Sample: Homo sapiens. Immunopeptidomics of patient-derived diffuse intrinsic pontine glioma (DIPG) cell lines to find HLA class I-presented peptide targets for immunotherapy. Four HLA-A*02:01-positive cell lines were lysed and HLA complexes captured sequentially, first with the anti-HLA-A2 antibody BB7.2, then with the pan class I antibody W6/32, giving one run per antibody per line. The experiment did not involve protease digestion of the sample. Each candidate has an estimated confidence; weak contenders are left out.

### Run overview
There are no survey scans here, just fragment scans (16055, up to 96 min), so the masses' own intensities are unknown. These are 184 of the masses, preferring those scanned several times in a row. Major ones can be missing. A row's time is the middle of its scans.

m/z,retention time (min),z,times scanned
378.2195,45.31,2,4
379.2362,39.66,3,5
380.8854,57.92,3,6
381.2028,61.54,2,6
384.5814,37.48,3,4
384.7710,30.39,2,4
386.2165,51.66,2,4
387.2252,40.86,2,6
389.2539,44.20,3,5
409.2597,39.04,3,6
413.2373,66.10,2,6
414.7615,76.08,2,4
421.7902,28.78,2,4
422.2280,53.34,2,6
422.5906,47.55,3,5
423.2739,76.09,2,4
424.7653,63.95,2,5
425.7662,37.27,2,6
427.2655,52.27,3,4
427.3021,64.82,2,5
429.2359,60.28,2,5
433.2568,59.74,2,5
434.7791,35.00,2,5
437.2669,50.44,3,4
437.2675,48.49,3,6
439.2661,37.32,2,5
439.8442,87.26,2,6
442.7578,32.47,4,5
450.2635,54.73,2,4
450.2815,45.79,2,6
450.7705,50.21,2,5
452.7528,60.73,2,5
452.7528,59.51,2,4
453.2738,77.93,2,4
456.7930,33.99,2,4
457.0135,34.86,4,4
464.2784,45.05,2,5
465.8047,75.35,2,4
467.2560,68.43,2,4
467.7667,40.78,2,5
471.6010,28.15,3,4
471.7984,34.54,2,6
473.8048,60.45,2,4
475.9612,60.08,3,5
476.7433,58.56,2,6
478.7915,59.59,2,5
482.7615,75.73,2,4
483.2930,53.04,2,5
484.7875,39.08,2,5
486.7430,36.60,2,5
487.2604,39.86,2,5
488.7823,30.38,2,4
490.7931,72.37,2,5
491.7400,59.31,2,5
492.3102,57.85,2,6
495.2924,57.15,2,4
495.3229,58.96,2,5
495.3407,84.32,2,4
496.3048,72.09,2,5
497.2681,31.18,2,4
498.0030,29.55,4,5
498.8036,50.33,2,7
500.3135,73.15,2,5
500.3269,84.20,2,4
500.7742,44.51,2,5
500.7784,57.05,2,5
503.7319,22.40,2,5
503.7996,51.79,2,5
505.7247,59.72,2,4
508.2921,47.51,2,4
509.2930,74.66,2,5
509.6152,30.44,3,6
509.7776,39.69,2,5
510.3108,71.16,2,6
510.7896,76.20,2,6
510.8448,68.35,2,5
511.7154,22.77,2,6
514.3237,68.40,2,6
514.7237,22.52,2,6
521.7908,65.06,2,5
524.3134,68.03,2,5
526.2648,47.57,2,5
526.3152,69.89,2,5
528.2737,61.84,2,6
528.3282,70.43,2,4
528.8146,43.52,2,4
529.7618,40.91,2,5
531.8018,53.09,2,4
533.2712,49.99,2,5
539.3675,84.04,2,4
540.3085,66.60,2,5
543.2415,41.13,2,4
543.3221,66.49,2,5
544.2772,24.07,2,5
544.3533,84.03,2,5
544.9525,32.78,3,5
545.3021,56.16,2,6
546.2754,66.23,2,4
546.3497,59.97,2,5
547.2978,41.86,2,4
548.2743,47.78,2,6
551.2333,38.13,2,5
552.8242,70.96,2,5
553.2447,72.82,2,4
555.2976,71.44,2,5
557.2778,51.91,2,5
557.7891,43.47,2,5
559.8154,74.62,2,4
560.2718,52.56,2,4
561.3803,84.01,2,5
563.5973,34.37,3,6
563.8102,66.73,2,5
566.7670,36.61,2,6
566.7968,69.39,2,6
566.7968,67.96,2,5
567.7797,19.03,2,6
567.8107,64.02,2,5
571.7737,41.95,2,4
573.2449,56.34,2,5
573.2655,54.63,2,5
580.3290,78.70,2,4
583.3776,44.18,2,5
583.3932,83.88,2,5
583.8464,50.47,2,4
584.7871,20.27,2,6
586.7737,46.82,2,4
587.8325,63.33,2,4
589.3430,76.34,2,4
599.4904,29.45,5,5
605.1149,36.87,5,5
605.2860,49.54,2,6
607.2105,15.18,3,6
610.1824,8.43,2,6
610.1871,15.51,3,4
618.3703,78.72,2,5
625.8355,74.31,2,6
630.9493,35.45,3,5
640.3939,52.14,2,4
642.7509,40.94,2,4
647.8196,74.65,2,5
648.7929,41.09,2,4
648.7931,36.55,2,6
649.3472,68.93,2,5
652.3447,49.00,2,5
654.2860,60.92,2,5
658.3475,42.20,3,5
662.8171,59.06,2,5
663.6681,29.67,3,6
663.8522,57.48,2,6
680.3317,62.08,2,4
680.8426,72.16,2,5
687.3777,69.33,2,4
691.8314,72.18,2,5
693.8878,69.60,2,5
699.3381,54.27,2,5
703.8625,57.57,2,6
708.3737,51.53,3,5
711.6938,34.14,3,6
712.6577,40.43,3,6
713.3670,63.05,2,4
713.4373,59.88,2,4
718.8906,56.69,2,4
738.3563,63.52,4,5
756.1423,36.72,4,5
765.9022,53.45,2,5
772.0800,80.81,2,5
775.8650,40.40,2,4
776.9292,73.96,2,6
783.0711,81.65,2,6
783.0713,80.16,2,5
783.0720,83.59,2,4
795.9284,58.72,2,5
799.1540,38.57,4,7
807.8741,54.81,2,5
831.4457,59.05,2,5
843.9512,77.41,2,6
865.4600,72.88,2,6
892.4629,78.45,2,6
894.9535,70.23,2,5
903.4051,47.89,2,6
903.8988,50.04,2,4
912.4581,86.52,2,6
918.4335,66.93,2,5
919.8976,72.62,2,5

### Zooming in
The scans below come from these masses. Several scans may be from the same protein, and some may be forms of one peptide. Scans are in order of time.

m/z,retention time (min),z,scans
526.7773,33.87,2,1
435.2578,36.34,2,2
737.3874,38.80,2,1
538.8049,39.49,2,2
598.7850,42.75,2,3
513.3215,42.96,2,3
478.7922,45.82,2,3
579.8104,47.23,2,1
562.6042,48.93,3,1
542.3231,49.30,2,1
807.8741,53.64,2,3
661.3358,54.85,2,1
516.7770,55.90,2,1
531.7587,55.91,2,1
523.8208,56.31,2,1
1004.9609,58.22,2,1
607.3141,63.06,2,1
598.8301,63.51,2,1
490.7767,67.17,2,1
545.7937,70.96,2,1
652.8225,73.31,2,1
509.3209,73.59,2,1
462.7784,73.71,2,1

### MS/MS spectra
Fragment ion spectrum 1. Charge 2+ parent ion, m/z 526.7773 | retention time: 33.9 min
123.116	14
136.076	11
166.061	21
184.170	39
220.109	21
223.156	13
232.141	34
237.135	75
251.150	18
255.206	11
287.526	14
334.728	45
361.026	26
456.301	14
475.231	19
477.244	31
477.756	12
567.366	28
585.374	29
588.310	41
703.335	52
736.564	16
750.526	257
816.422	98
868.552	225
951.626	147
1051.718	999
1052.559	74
Annotated peaks: 232.141 y2, 475.231 y5, 588.310 y6, 703.335 y7, 816.422 y8, 477.244 y9^2, 237.135 b2
Peptide call: VHIDIGADGR
Confidence: fairly high

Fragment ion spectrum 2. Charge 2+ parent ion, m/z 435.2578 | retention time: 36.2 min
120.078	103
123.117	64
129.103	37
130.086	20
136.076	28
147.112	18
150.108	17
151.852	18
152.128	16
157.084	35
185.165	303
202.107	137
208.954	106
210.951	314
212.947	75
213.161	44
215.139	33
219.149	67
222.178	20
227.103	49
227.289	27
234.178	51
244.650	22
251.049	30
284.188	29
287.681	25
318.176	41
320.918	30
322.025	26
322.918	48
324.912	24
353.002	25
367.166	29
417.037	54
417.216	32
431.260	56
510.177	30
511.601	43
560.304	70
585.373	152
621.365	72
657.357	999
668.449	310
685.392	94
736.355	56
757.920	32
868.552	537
Annotated peaks: 147.112 y1, 318.176 y3, 431.260 y4, 560.304 y5, 657.357 y6, 213.161 b2, 129.103 y1-H2O, 130.086 y1-NH3, 185.165 a2
Peptide call: VIPELNGK
Confidence: high

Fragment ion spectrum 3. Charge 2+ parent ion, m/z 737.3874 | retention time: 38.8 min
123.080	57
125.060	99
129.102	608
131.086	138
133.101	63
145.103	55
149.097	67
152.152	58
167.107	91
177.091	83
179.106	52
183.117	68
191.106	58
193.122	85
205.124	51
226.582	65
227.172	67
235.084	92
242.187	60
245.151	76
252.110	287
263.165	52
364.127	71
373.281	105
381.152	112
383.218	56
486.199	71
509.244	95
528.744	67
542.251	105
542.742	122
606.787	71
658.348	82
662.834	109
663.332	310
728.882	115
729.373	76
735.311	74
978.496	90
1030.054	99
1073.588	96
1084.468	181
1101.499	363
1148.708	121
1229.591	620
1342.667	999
Annotated peaks: 373.281 y3, 252.110 b2, 381.152 b3, 509.244 b4, 1101.499 b9, 1229.591 b10, 1342.667 b11, 235.084 b2-NH3, 364.127 b3-NH3, 486.199 b8-NH3^2, 1084.468 b9-NH3, 542.251 b9-H2O^2, 542.742 b9-NH3^2, 606.787 b10-NH3^2, 662.834 b11-H2O^2, 663.332 b11-NH3^2, 728.882 p-NH3^2, 242.187 int(LK)
Peptide call: NHEKYDNSLKII
Confidence: high

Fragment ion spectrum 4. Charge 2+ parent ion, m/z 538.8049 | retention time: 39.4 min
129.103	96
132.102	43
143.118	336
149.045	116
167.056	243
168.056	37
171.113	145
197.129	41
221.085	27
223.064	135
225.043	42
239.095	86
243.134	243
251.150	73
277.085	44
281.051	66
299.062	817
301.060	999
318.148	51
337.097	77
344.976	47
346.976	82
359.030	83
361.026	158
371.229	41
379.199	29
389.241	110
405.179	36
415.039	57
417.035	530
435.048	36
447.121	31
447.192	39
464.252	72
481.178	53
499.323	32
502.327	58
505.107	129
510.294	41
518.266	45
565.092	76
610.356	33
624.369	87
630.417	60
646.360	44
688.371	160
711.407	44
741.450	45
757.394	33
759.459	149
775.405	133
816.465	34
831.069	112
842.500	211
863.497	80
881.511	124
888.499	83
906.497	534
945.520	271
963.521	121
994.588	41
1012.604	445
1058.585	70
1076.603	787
Annotated peaks: 132.102 y1, 389.241 y3, 502.327 y4, 630.417 y5, 759.459 y6, 906.497 y7, 510.294 y8^2, 171.113 b2, 318.148 b3, 447.192 b4, 688.371 b6, 816.465 b7, 243.134 y2-H2O, 371.229 y3-H2O, 741.450 y6-H2O, 842.500 y7-CH4SO, 624.369 b6-CH4SO, 881.511 b8-CH4SO, 464.252 b8-H2O^2, 143.118 a2, 1076.603 p, 405.179 int(M[Oxidation]EK), 499.323 int(EKIK), 518.266 int(LM[Oxidation]EK)
Peptide call: GLM[Oxidation]EKIKEL
Confidence: high

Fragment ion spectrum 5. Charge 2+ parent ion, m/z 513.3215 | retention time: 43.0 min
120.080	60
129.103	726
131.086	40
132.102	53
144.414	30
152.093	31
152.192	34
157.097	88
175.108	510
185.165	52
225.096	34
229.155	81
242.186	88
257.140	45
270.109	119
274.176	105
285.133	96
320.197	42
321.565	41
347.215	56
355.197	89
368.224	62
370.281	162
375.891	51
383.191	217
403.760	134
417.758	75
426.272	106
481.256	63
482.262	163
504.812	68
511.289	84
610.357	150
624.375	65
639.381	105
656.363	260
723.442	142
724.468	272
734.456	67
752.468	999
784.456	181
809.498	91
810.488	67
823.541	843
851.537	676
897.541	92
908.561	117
Annotated peaks: 175.108 y2, 274.176 y3, 656.363 y7, 784.456 y8, 897.541 y9, 242.186 b2, 370.281 b3, 639.381 b6, 320.197 b6^2, 752.468 b7, 851.537 b8, 426.272 b8^2, 908.561 b9, 157.097 y2-H2O, 734.456 b7-H2O, 368.224 b7-NH3^2, 417.758 b8-NH3^2, 724.468 a7, 823.541 a8, 504.812 p-NH3^2, 270.109 int(PGD), 383.191 int(PGDL), 482.262 int(PGDLV)
Peptide call: KLKPGDLVGV
Confidence: high

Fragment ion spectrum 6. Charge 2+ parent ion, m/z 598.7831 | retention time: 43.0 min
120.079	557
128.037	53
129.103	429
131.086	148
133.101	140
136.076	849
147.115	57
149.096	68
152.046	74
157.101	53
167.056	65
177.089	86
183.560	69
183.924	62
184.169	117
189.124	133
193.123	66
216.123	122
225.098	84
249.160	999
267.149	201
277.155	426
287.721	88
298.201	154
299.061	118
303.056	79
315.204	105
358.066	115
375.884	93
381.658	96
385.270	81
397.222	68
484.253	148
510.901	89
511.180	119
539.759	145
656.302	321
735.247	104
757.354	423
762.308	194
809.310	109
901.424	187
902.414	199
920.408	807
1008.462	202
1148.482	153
Annotated peaks: 397.222 y3, 484.253 y4, 656.302 y6, 757.354 y7, 920.408 y8, 277.155 b2, 902.414 y8-H2O, 249.160 a2, 225.098 int(SH), 136.076 imm Y
Peptide call: YLYTGDSHQL
Confidence: high

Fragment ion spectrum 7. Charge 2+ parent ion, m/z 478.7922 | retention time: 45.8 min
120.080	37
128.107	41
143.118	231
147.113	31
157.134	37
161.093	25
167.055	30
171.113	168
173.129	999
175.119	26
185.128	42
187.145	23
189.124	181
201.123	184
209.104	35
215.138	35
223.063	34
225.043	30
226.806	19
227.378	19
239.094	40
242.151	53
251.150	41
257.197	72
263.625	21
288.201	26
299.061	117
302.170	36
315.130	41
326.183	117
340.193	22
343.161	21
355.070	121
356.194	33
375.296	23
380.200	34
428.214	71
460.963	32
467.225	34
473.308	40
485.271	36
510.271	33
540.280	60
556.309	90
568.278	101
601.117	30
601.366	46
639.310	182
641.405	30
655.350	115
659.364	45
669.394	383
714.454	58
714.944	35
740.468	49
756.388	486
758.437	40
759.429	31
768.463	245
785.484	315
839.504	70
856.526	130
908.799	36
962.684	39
Annotated peaks: none
Peptide call: no peptide assigned

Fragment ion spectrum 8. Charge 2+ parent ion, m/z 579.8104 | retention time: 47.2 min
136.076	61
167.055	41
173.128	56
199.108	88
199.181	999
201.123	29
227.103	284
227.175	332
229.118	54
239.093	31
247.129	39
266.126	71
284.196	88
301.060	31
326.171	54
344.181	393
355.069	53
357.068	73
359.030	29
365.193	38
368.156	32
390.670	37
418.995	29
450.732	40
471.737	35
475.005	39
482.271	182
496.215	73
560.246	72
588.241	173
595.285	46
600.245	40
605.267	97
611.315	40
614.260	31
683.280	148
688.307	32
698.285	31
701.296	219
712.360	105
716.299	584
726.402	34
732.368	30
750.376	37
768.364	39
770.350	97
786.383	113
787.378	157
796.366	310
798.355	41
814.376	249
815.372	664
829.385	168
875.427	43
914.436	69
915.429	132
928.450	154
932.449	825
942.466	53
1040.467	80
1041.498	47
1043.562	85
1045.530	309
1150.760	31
Annotated peaks: 482.271 y4, 611.315 y5, 712.360 y6, 875.427 y7, 932.449 y8, 1045.530 y9, 227.175 b2, 284.196 b3, 942.466 b8, 471.737 b8^2, 914.436 y8-H2O, 199.181 a2, 365.193 int(HQV), 368.156 int(TEH), 496.215 int(TEHQ), 136.076 imm Y
Peptide call: ILGYTEHQVV
Confidence: high

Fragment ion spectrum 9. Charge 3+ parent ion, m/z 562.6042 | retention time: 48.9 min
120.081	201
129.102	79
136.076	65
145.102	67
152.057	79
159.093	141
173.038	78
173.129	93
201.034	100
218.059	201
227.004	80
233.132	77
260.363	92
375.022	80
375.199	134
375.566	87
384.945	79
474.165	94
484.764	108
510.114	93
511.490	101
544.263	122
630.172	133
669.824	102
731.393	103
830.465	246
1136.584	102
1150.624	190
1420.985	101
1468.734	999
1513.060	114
Annotated peaks: none
Peptide call: no confident match

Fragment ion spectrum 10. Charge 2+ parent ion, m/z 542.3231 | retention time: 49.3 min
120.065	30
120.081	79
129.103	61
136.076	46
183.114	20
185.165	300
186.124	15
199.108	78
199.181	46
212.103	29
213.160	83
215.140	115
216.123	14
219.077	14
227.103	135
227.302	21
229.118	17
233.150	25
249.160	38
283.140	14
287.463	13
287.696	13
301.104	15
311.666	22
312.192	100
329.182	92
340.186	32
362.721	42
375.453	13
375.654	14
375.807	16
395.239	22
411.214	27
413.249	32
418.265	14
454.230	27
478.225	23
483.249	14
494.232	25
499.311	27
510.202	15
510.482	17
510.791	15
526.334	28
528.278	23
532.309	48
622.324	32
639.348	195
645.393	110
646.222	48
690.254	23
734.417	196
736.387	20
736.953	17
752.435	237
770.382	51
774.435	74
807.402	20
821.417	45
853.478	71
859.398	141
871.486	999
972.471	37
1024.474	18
Compared with scan 2, this peptide measures about 214.13 Da heavier. The peaks in common include that scan's b2. Moved by the same mass: that scan's y3 to 532.309 (y5 here), y4 to 645.393 (y6 here), y5 to 774.435 (y7 here), y6 to 871.486 (y8 here).
Annotated peaks: 120.065 y1, 233.150 y2, 418.265 y4, 532.309 y5, 645.393 y6, 774.435 y7, 871.486 y8, 213.160 b2, 215.140 y2-H2O, 853.478 y8-H2O, 185.165 a2, 186.124 int(GK), 199.108 int(PE-CO), 227.103 int(PE), 340.186 int(IPE), 413.249 int(LNGK), 454.230 int(PELN), 639.348 int(PELNGK)
Peptide call: VIPELNGKLT
Confidence: high

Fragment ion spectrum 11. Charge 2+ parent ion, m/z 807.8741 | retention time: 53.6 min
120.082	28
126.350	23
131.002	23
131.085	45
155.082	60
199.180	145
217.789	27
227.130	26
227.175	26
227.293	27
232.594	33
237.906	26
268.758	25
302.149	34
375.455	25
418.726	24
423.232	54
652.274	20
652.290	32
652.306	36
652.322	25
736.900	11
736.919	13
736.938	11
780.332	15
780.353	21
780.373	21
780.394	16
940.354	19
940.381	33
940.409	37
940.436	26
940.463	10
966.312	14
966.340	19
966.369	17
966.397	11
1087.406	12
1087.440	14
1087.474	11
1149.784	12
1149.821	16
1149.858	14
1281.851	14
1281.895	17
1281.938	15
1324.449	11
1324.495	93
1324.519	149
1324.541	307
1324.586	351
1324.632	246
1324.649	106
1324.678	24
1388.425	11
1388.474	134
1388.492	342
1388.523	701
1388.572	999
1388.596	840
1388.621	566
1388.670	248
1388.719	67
Annotated peaks: none
Peptide call: no peptide assigned

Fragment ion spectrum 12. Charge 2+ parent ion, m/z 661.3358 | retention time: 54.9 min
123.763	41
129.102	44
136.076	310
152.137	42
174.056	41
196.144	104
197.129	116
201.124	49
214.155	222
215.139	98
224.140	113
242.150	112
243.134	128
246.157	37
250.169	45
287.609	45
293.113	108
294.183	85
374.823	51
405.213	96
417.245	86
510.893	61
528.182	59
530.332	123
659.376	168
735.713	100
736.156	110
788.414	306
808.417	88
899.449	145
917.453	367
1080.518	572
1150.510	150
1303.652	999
Annotated peaks: 417.245 y3, 530.332 y4, 659.376 y5, 788.414 y6, 917.453 y7, 1080.518 y8, 242.150 b2, 405.213 b3, 243.134 y2-H2O, 899.449 y7-H2O, 224.140 b2-H2O, 214.155 a2, 293.113 int(YE), 136.076 imm Y
Peptide call: QLYEEEIREL
Confidence: high

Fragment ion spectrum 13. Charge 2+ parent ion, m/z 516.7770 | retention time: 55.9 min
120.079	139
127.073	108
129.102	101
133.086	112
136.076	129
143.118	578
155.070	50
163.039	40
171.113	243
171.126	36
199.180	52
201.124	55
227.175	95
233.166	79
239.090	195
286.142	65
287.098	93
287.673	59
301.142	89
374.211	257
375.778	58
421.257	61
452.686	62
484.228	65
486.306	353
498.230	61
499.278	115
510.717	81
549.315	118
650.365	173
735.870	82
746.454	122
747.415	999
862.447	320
Annotated peaks: 421.257 y3, 549.315 y4, 650.365 y5, 747.415 y6, 374.211 y6^2, 862.447 y7, 171.113 b2, 286.142 b3, 143.118 a2, 120.079 imm F
Peptide call: GLDPTQFRV
Confidence: high

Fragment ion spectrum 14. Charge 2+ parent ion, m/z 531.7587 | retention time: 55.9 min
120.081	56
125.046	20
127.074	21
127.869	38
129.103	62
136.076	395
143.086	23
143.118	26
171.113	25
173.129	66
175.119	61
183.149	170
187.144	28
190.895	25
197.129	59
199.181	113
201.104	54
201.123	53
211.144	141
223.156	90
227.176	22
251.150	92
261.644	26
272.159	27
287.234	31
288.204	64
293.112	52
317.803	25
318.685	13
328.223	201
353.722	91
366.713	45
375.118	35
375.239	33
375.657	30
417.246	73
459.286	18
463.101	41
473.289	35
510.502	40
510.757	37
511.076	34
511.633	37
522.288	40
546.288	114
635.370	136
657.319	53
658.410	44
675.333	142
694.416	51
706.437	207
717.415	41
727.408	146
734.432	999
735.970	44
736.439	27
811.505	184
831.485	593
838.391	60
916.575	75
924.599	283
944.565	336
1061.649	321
Annotated peaks: 175.119 y1, 288.204 y2, 417.246 y3, 546.288 y4, 675.333 y5, 838.391 y6, 657.319 y5-H2O, 197.129 a2, 136.076 imm Y
Peptide call: [Gln->pyro-Glu]-QLYEEEIR
Confidence: high
Likely interfering peptide: HLDRLVPLV, 2+, precursor 531.33. Ions: 251.150 b2, 328.223 y3, 734.432 b6, 811.505 y7, 831.485 b7, 944.565 b8

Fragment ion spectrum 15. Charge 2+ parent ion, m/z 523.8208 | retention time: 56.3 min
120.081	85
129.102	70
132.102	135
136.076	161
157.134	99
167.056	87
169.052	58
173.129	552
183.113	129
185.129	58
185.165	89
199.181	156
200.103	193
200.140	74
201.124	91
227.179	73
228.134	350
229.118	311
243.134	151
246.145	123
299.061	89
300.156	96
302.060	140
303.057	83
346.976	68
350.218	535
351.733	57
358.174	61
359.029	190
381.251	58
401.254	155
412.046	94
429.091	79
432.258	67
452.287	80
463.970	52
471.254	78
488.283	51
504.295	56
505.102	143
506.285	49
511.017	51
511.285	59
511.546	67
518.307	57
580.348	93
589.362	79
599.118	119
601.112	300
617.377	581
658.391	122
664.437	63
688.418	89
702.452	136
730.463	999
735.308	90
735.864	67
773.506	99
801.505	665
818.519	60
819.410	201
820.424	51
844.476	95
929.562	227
Annotated peaks: 246.145 y2, 350.218 b3, 504.295 b5, 617.377 b6, 730.463 b7, 801.505 b8, 401.254 b8^2, 929.562 b9, 228.134 y2-H2O, 229.118 y2-NH3, 300.156 y3-NH3, 185.165 a2, 773.506 a8, 381.251 int(PGLL), 452.287 int(PGLLA), 580.348 int(PGLLAQ)
Peptide call: VLHPGLLAQV
Confidence: high

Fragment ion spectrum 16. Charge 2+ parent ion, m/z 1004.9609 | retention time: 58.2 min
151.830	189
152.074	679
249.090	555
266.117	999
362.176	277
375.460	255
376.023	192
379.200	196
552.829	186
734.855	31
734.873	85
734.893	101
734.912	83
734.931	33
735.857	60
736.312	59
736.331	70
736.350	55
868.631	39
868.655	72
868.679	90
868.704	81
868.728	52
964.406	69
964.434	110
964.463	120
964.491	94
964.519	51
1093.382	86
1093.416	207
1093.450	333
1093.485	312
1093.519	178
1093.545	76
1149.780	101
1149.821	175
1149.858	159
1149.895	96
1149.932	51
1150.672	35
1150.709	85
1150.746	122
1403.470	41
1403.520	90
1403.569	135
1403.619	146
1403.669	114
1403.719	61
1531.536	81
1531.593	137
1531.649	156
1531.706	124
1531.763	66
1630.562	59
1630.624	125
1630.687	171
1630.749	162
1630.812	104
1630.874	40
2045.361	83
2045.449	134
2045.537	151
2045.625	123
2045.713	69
Annotated peaks: none
Peptide call: unknown

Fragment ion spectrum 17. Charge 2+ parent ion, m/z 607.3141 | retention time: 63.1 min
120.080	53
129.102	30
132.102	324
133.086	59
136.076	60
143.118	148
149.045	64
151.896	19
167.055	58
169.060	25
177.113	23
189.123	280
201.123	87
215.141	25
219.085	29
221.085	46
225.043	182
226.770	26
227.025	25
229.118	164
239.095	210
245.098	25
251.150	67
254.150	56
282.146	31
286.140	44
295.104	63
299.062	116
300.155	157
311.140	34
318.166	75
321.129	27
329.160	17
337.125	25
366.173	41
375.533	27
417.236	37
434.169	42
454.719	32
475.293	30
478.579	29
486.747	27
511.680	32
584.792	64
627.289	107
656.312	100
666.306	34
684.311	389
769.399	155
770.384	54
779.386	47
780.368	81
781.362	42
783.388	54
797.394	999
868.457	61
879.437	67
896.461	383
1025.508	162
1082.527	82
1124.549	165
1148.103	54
Annotated peaks: 132.102 y1, 189.123 y2, 318.166 y3, 417.236 y4, 251.150 b2, 366.173 b3, 627.289 b5, 684.311 b6, 797.394 b7, 896.461 b8, 1025.508 b9, 1082.527 b10, 300.155 y3-H2O, 666.306 b6-H2O, 779.386 b7-H2O, 780.368 b7-NH3, 879.437 b8-NH3, 656.312 a6, 769.399 a7, 201.123 int(VE-CO), 229.118 int(VE), 286.140 int(VEG), 434.169 int(DNFG), 120.080 imm F
Peptide call: IHDNFGIVEGL
Confidence: high

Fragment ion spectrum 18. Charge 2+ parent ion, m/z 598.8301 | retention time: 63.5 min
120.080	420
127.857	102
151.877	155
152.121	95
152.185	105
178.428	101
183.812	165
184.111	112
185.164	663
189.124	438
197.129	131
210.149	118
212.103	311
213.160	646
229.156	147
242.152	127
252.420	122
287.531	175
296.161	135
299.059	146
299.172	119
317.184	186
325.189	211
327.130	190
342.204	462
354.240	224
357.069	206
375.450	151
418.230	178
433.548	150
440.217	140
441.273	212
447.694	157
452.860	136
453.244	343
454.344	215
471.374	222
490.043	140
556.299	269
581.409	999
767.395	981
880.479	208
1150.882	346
Annotated peaks: 189.124 y2, 317.184 y3, 213.160 b2, 342.204 b3, 441.273 b4, 556.299 b5, 767.395 b7, 880.479 b8, 299.172 y3-H2O, 185.164 a2, 325.189 int(PNI), 327.130 int(DPN), 440.217 int(DPNI), 453.244 int(PNIQ)
Peptide call: VLEVDPNIQAV
Confidence: high

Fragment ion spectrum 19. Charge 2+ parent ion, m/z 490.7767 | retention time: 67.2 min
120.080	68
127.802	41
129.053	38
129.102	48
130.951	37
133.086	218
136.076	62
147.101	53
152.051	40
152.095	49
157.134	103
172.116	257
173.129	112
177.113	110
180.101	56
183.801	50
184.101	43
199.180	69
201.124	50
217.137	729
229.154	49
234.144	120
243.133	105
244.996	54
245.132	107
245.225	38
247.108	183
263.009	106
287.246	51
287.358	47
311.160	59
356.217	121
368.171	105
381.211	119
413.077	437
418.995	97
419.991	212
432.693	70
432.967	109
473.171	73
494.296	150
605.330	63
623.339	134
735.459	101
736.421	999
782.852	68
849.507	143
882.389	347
Annotated peaks: 234.144 y2, 381.211 y3, 494.296 y4, 623.339 y5, 736.421 y6, 849.507 y7, 245.132 b2, 129.102 y1-H2O, 605.330 y5-H2O, 217.137 a2, 243.133 int(LE), 356.217 int(ILE), 120.080 imm F
Peptide call: MILELFSK
Confidence: high

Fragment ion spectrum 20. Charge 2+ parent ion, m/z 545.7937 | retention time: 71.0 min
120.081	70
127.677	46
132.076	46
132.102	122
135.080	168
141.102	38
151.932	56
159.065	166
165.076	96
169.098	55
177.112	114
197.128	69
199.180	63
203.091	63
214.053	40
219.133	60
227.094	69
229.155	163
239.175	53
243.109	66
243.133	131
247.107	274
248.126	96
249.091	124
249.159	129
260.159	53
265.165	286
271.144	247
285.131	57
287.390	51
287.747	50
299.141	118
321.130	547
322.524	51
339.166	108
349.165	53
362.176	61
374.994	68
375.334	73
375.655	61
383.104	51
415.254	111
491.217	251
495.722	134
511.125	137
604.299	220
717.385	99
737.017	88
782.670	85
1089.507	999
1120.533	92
Annotated peaks: 132.102 y1, 260.159 y2, 249.091 b2, 362.176 b3, 491.217 b4, 604.299 b5, 717.385 b6, 243.133 y2-NH3
Peptide call: TM[Oxidation]LELLNQL
Confidence: fairly high
Could also be: TM[Oxidation]LELINQL (very low)

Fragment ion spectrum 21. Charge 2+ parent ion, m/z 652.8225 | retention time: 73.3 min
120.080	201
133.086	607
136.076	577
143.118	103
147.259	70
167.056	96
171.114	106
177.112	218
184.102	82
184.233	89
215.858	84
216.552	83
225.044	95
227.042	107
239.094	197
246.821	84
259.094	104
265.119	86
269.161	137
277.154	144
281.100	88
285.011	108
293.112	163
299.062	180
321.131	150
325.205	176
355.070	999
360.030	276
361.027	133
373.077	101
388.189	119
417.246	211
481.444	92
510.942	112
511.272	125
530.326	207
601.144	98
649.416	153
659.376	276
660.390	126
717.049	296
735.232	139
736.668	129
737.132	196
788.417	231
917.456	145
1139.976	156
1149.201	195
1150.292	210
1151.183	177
Compared with scan 12, this peptide measures about 17.03 Da lighter. Shared peaks include that scan's y3, y4, y5, y6 and y7. Shifted by that mass: scan 12's b3 to 388.189.
Annotated peaks: 417.246 y3, 530.326 y4, 659.376 y5, 788.417 y6, 917.456 y7, 388.189 b3, 136.076 imm Y
Peptide call: [Gln->pyro-Glu]-QLYEEEIREL
Confidence: high

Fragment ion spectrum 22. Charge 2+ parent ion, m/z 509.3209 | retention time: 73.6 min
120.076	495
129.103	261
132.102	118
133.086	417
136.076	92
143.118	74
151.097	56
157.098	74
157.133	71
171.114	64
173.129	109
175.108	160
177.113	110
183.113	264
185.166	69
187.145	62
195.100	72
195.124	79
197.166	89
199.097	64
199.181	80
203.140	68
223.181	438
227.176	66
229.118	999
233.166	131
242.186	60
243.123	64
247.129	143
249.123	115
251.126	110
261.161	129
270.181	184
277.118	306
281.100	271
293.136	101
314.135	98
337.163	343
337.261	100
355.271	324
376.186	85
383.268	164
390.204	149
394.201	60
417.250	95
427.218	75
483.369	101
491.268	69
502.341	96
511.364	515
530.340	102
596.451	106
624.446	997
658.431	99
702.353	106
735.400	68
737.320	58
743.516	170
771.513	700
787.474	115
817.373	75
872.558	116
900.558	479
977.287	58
Annotated peaks: 247.129 y2, 394.201 y3, 242.186 b2, 355.271 b3, 511.364 b5, 624.446 b6, 771.513 b7, 900.558 b8, 229.118 y2-H2O, 376.186 y3-H2O, 337.261 b3-H2O, 483.369 a5, 596.451 a6, 743.516 a7, 872.558 a8, 270.181 int(IGV), 383.268 int(LIGV), 390.204 int(LFE), 417.250 int(GVLF)
Peptide call: KLIGVLFEV
Confidence: high

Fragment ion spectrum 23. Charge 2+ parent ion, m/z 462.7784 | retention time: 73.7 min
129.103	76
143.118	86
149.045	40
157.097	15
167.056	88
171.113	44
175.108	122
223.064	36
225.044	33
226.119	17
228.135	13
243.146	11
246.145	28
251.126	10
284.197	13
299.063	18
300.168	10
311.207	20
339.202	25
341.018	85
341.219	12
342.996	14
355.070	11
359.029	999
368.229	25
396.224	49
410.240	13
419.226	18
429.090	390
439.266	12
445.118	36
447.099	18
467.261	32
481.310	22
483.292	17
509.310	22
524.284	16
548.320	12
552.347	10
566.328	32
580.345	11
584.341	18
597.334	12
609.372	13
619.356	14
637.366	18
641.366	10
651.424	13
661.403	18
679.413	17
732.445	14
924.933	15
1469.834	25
Annotated peaks: 175.108 y2, 246.145 y3, 584.341 y7, 641.366 y8, 171.113 b2, 284.197 b3, 341.219 b4, 509.310 b6, 566.328 b7, 679.413 b8, 157.097 y2-H2O, 228.135 y3-H2O, 548.320 b7-H2O, 661.403 b8-H2O, 732.445 b9-H2O, 143.118 a2, 481.310 a6, 651.424 a8
Peptide call: GLLGPAGLAGV
Confidence: high

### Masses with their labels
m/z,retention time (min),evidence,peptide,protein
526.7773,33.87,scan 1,VHIDIGADGR,HNRNPH3
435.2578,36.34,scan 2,VIPELNGK,GAPDH
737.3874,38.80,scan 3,NHEKYDNSLKII,GAPDH
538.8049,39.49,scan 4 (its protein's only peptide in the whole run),GLM[Oxidation]EKIKEL,CPT1C (rests on one peptide)
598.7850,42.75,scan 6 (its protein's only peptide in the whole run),YLYTGDSHQL,GPR158 (rests on one peptide)
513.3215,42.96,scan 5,KLKPGDLVGV,PSMC3
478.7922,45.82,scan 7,unknown,-
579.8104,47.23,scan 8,ILGYTEHQVV,GAPDH
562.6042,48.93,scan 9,unknown,-
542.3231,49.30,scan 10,VIPELNGKLT,GAPDH
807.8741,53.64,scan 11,unknown,-
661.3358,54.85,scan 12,QLYEEEIREL,KRT8 (or a close relative)
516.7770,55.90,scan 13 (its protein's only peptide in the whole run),GLDPTQFRV,POLA1 (rests on one peptide)
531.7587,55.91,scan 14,[Gln->pyro-Glu]-QLYEEEIR,KRT8 (or a close relative)
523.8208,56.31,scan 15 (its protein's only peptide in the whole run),VLHPGLLAQV,ADCK2 (rests on one peptide)
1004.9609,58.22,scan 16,unknown,-
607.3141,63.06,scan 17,IHDNFGIVEGL,GAPDH
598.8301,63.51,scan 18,VLEVDPNIQAV,KRT8 (or a close relative)
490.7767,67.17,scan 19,MILELFSK,GSTO1
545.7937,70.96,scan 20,TM[Oxidation]LELLNQL,PSMC3 (or a close relative)
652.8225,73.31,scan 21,[Gln->pyro-Glu]-QLYEEEIREL,KRT8 (or a close relative)
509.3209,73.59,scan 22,KLIGVLFEV,RALGAPB
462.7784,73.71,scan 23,GLLGPAGLAGV,NOVA2

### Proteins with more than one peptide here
- Scans 2, 3, 8, 10 and 17: 5 peptides of Glyceraldehyde-3-phosphate dehydrogenase (GAPDH, P04406). These scans cover residues 136-147, 164-174, 220-229 and 273-282 of its 335 residues.
- Scans 5 and 20: 2 peptides of 26S proteasome regulatory subunit 6A (PSMC3, P17980). These scans cover residues 144-153 and 309-317 of its 439 residues. 1 of the peptides could also come from a close relative.
- Scans 12, 14, 18 and 21: 3 peptides of Keratin, type II cytoskeletal 8 (KRT8, P05787). These scans cover residues 77-87 and 226-235 of its 483 residues.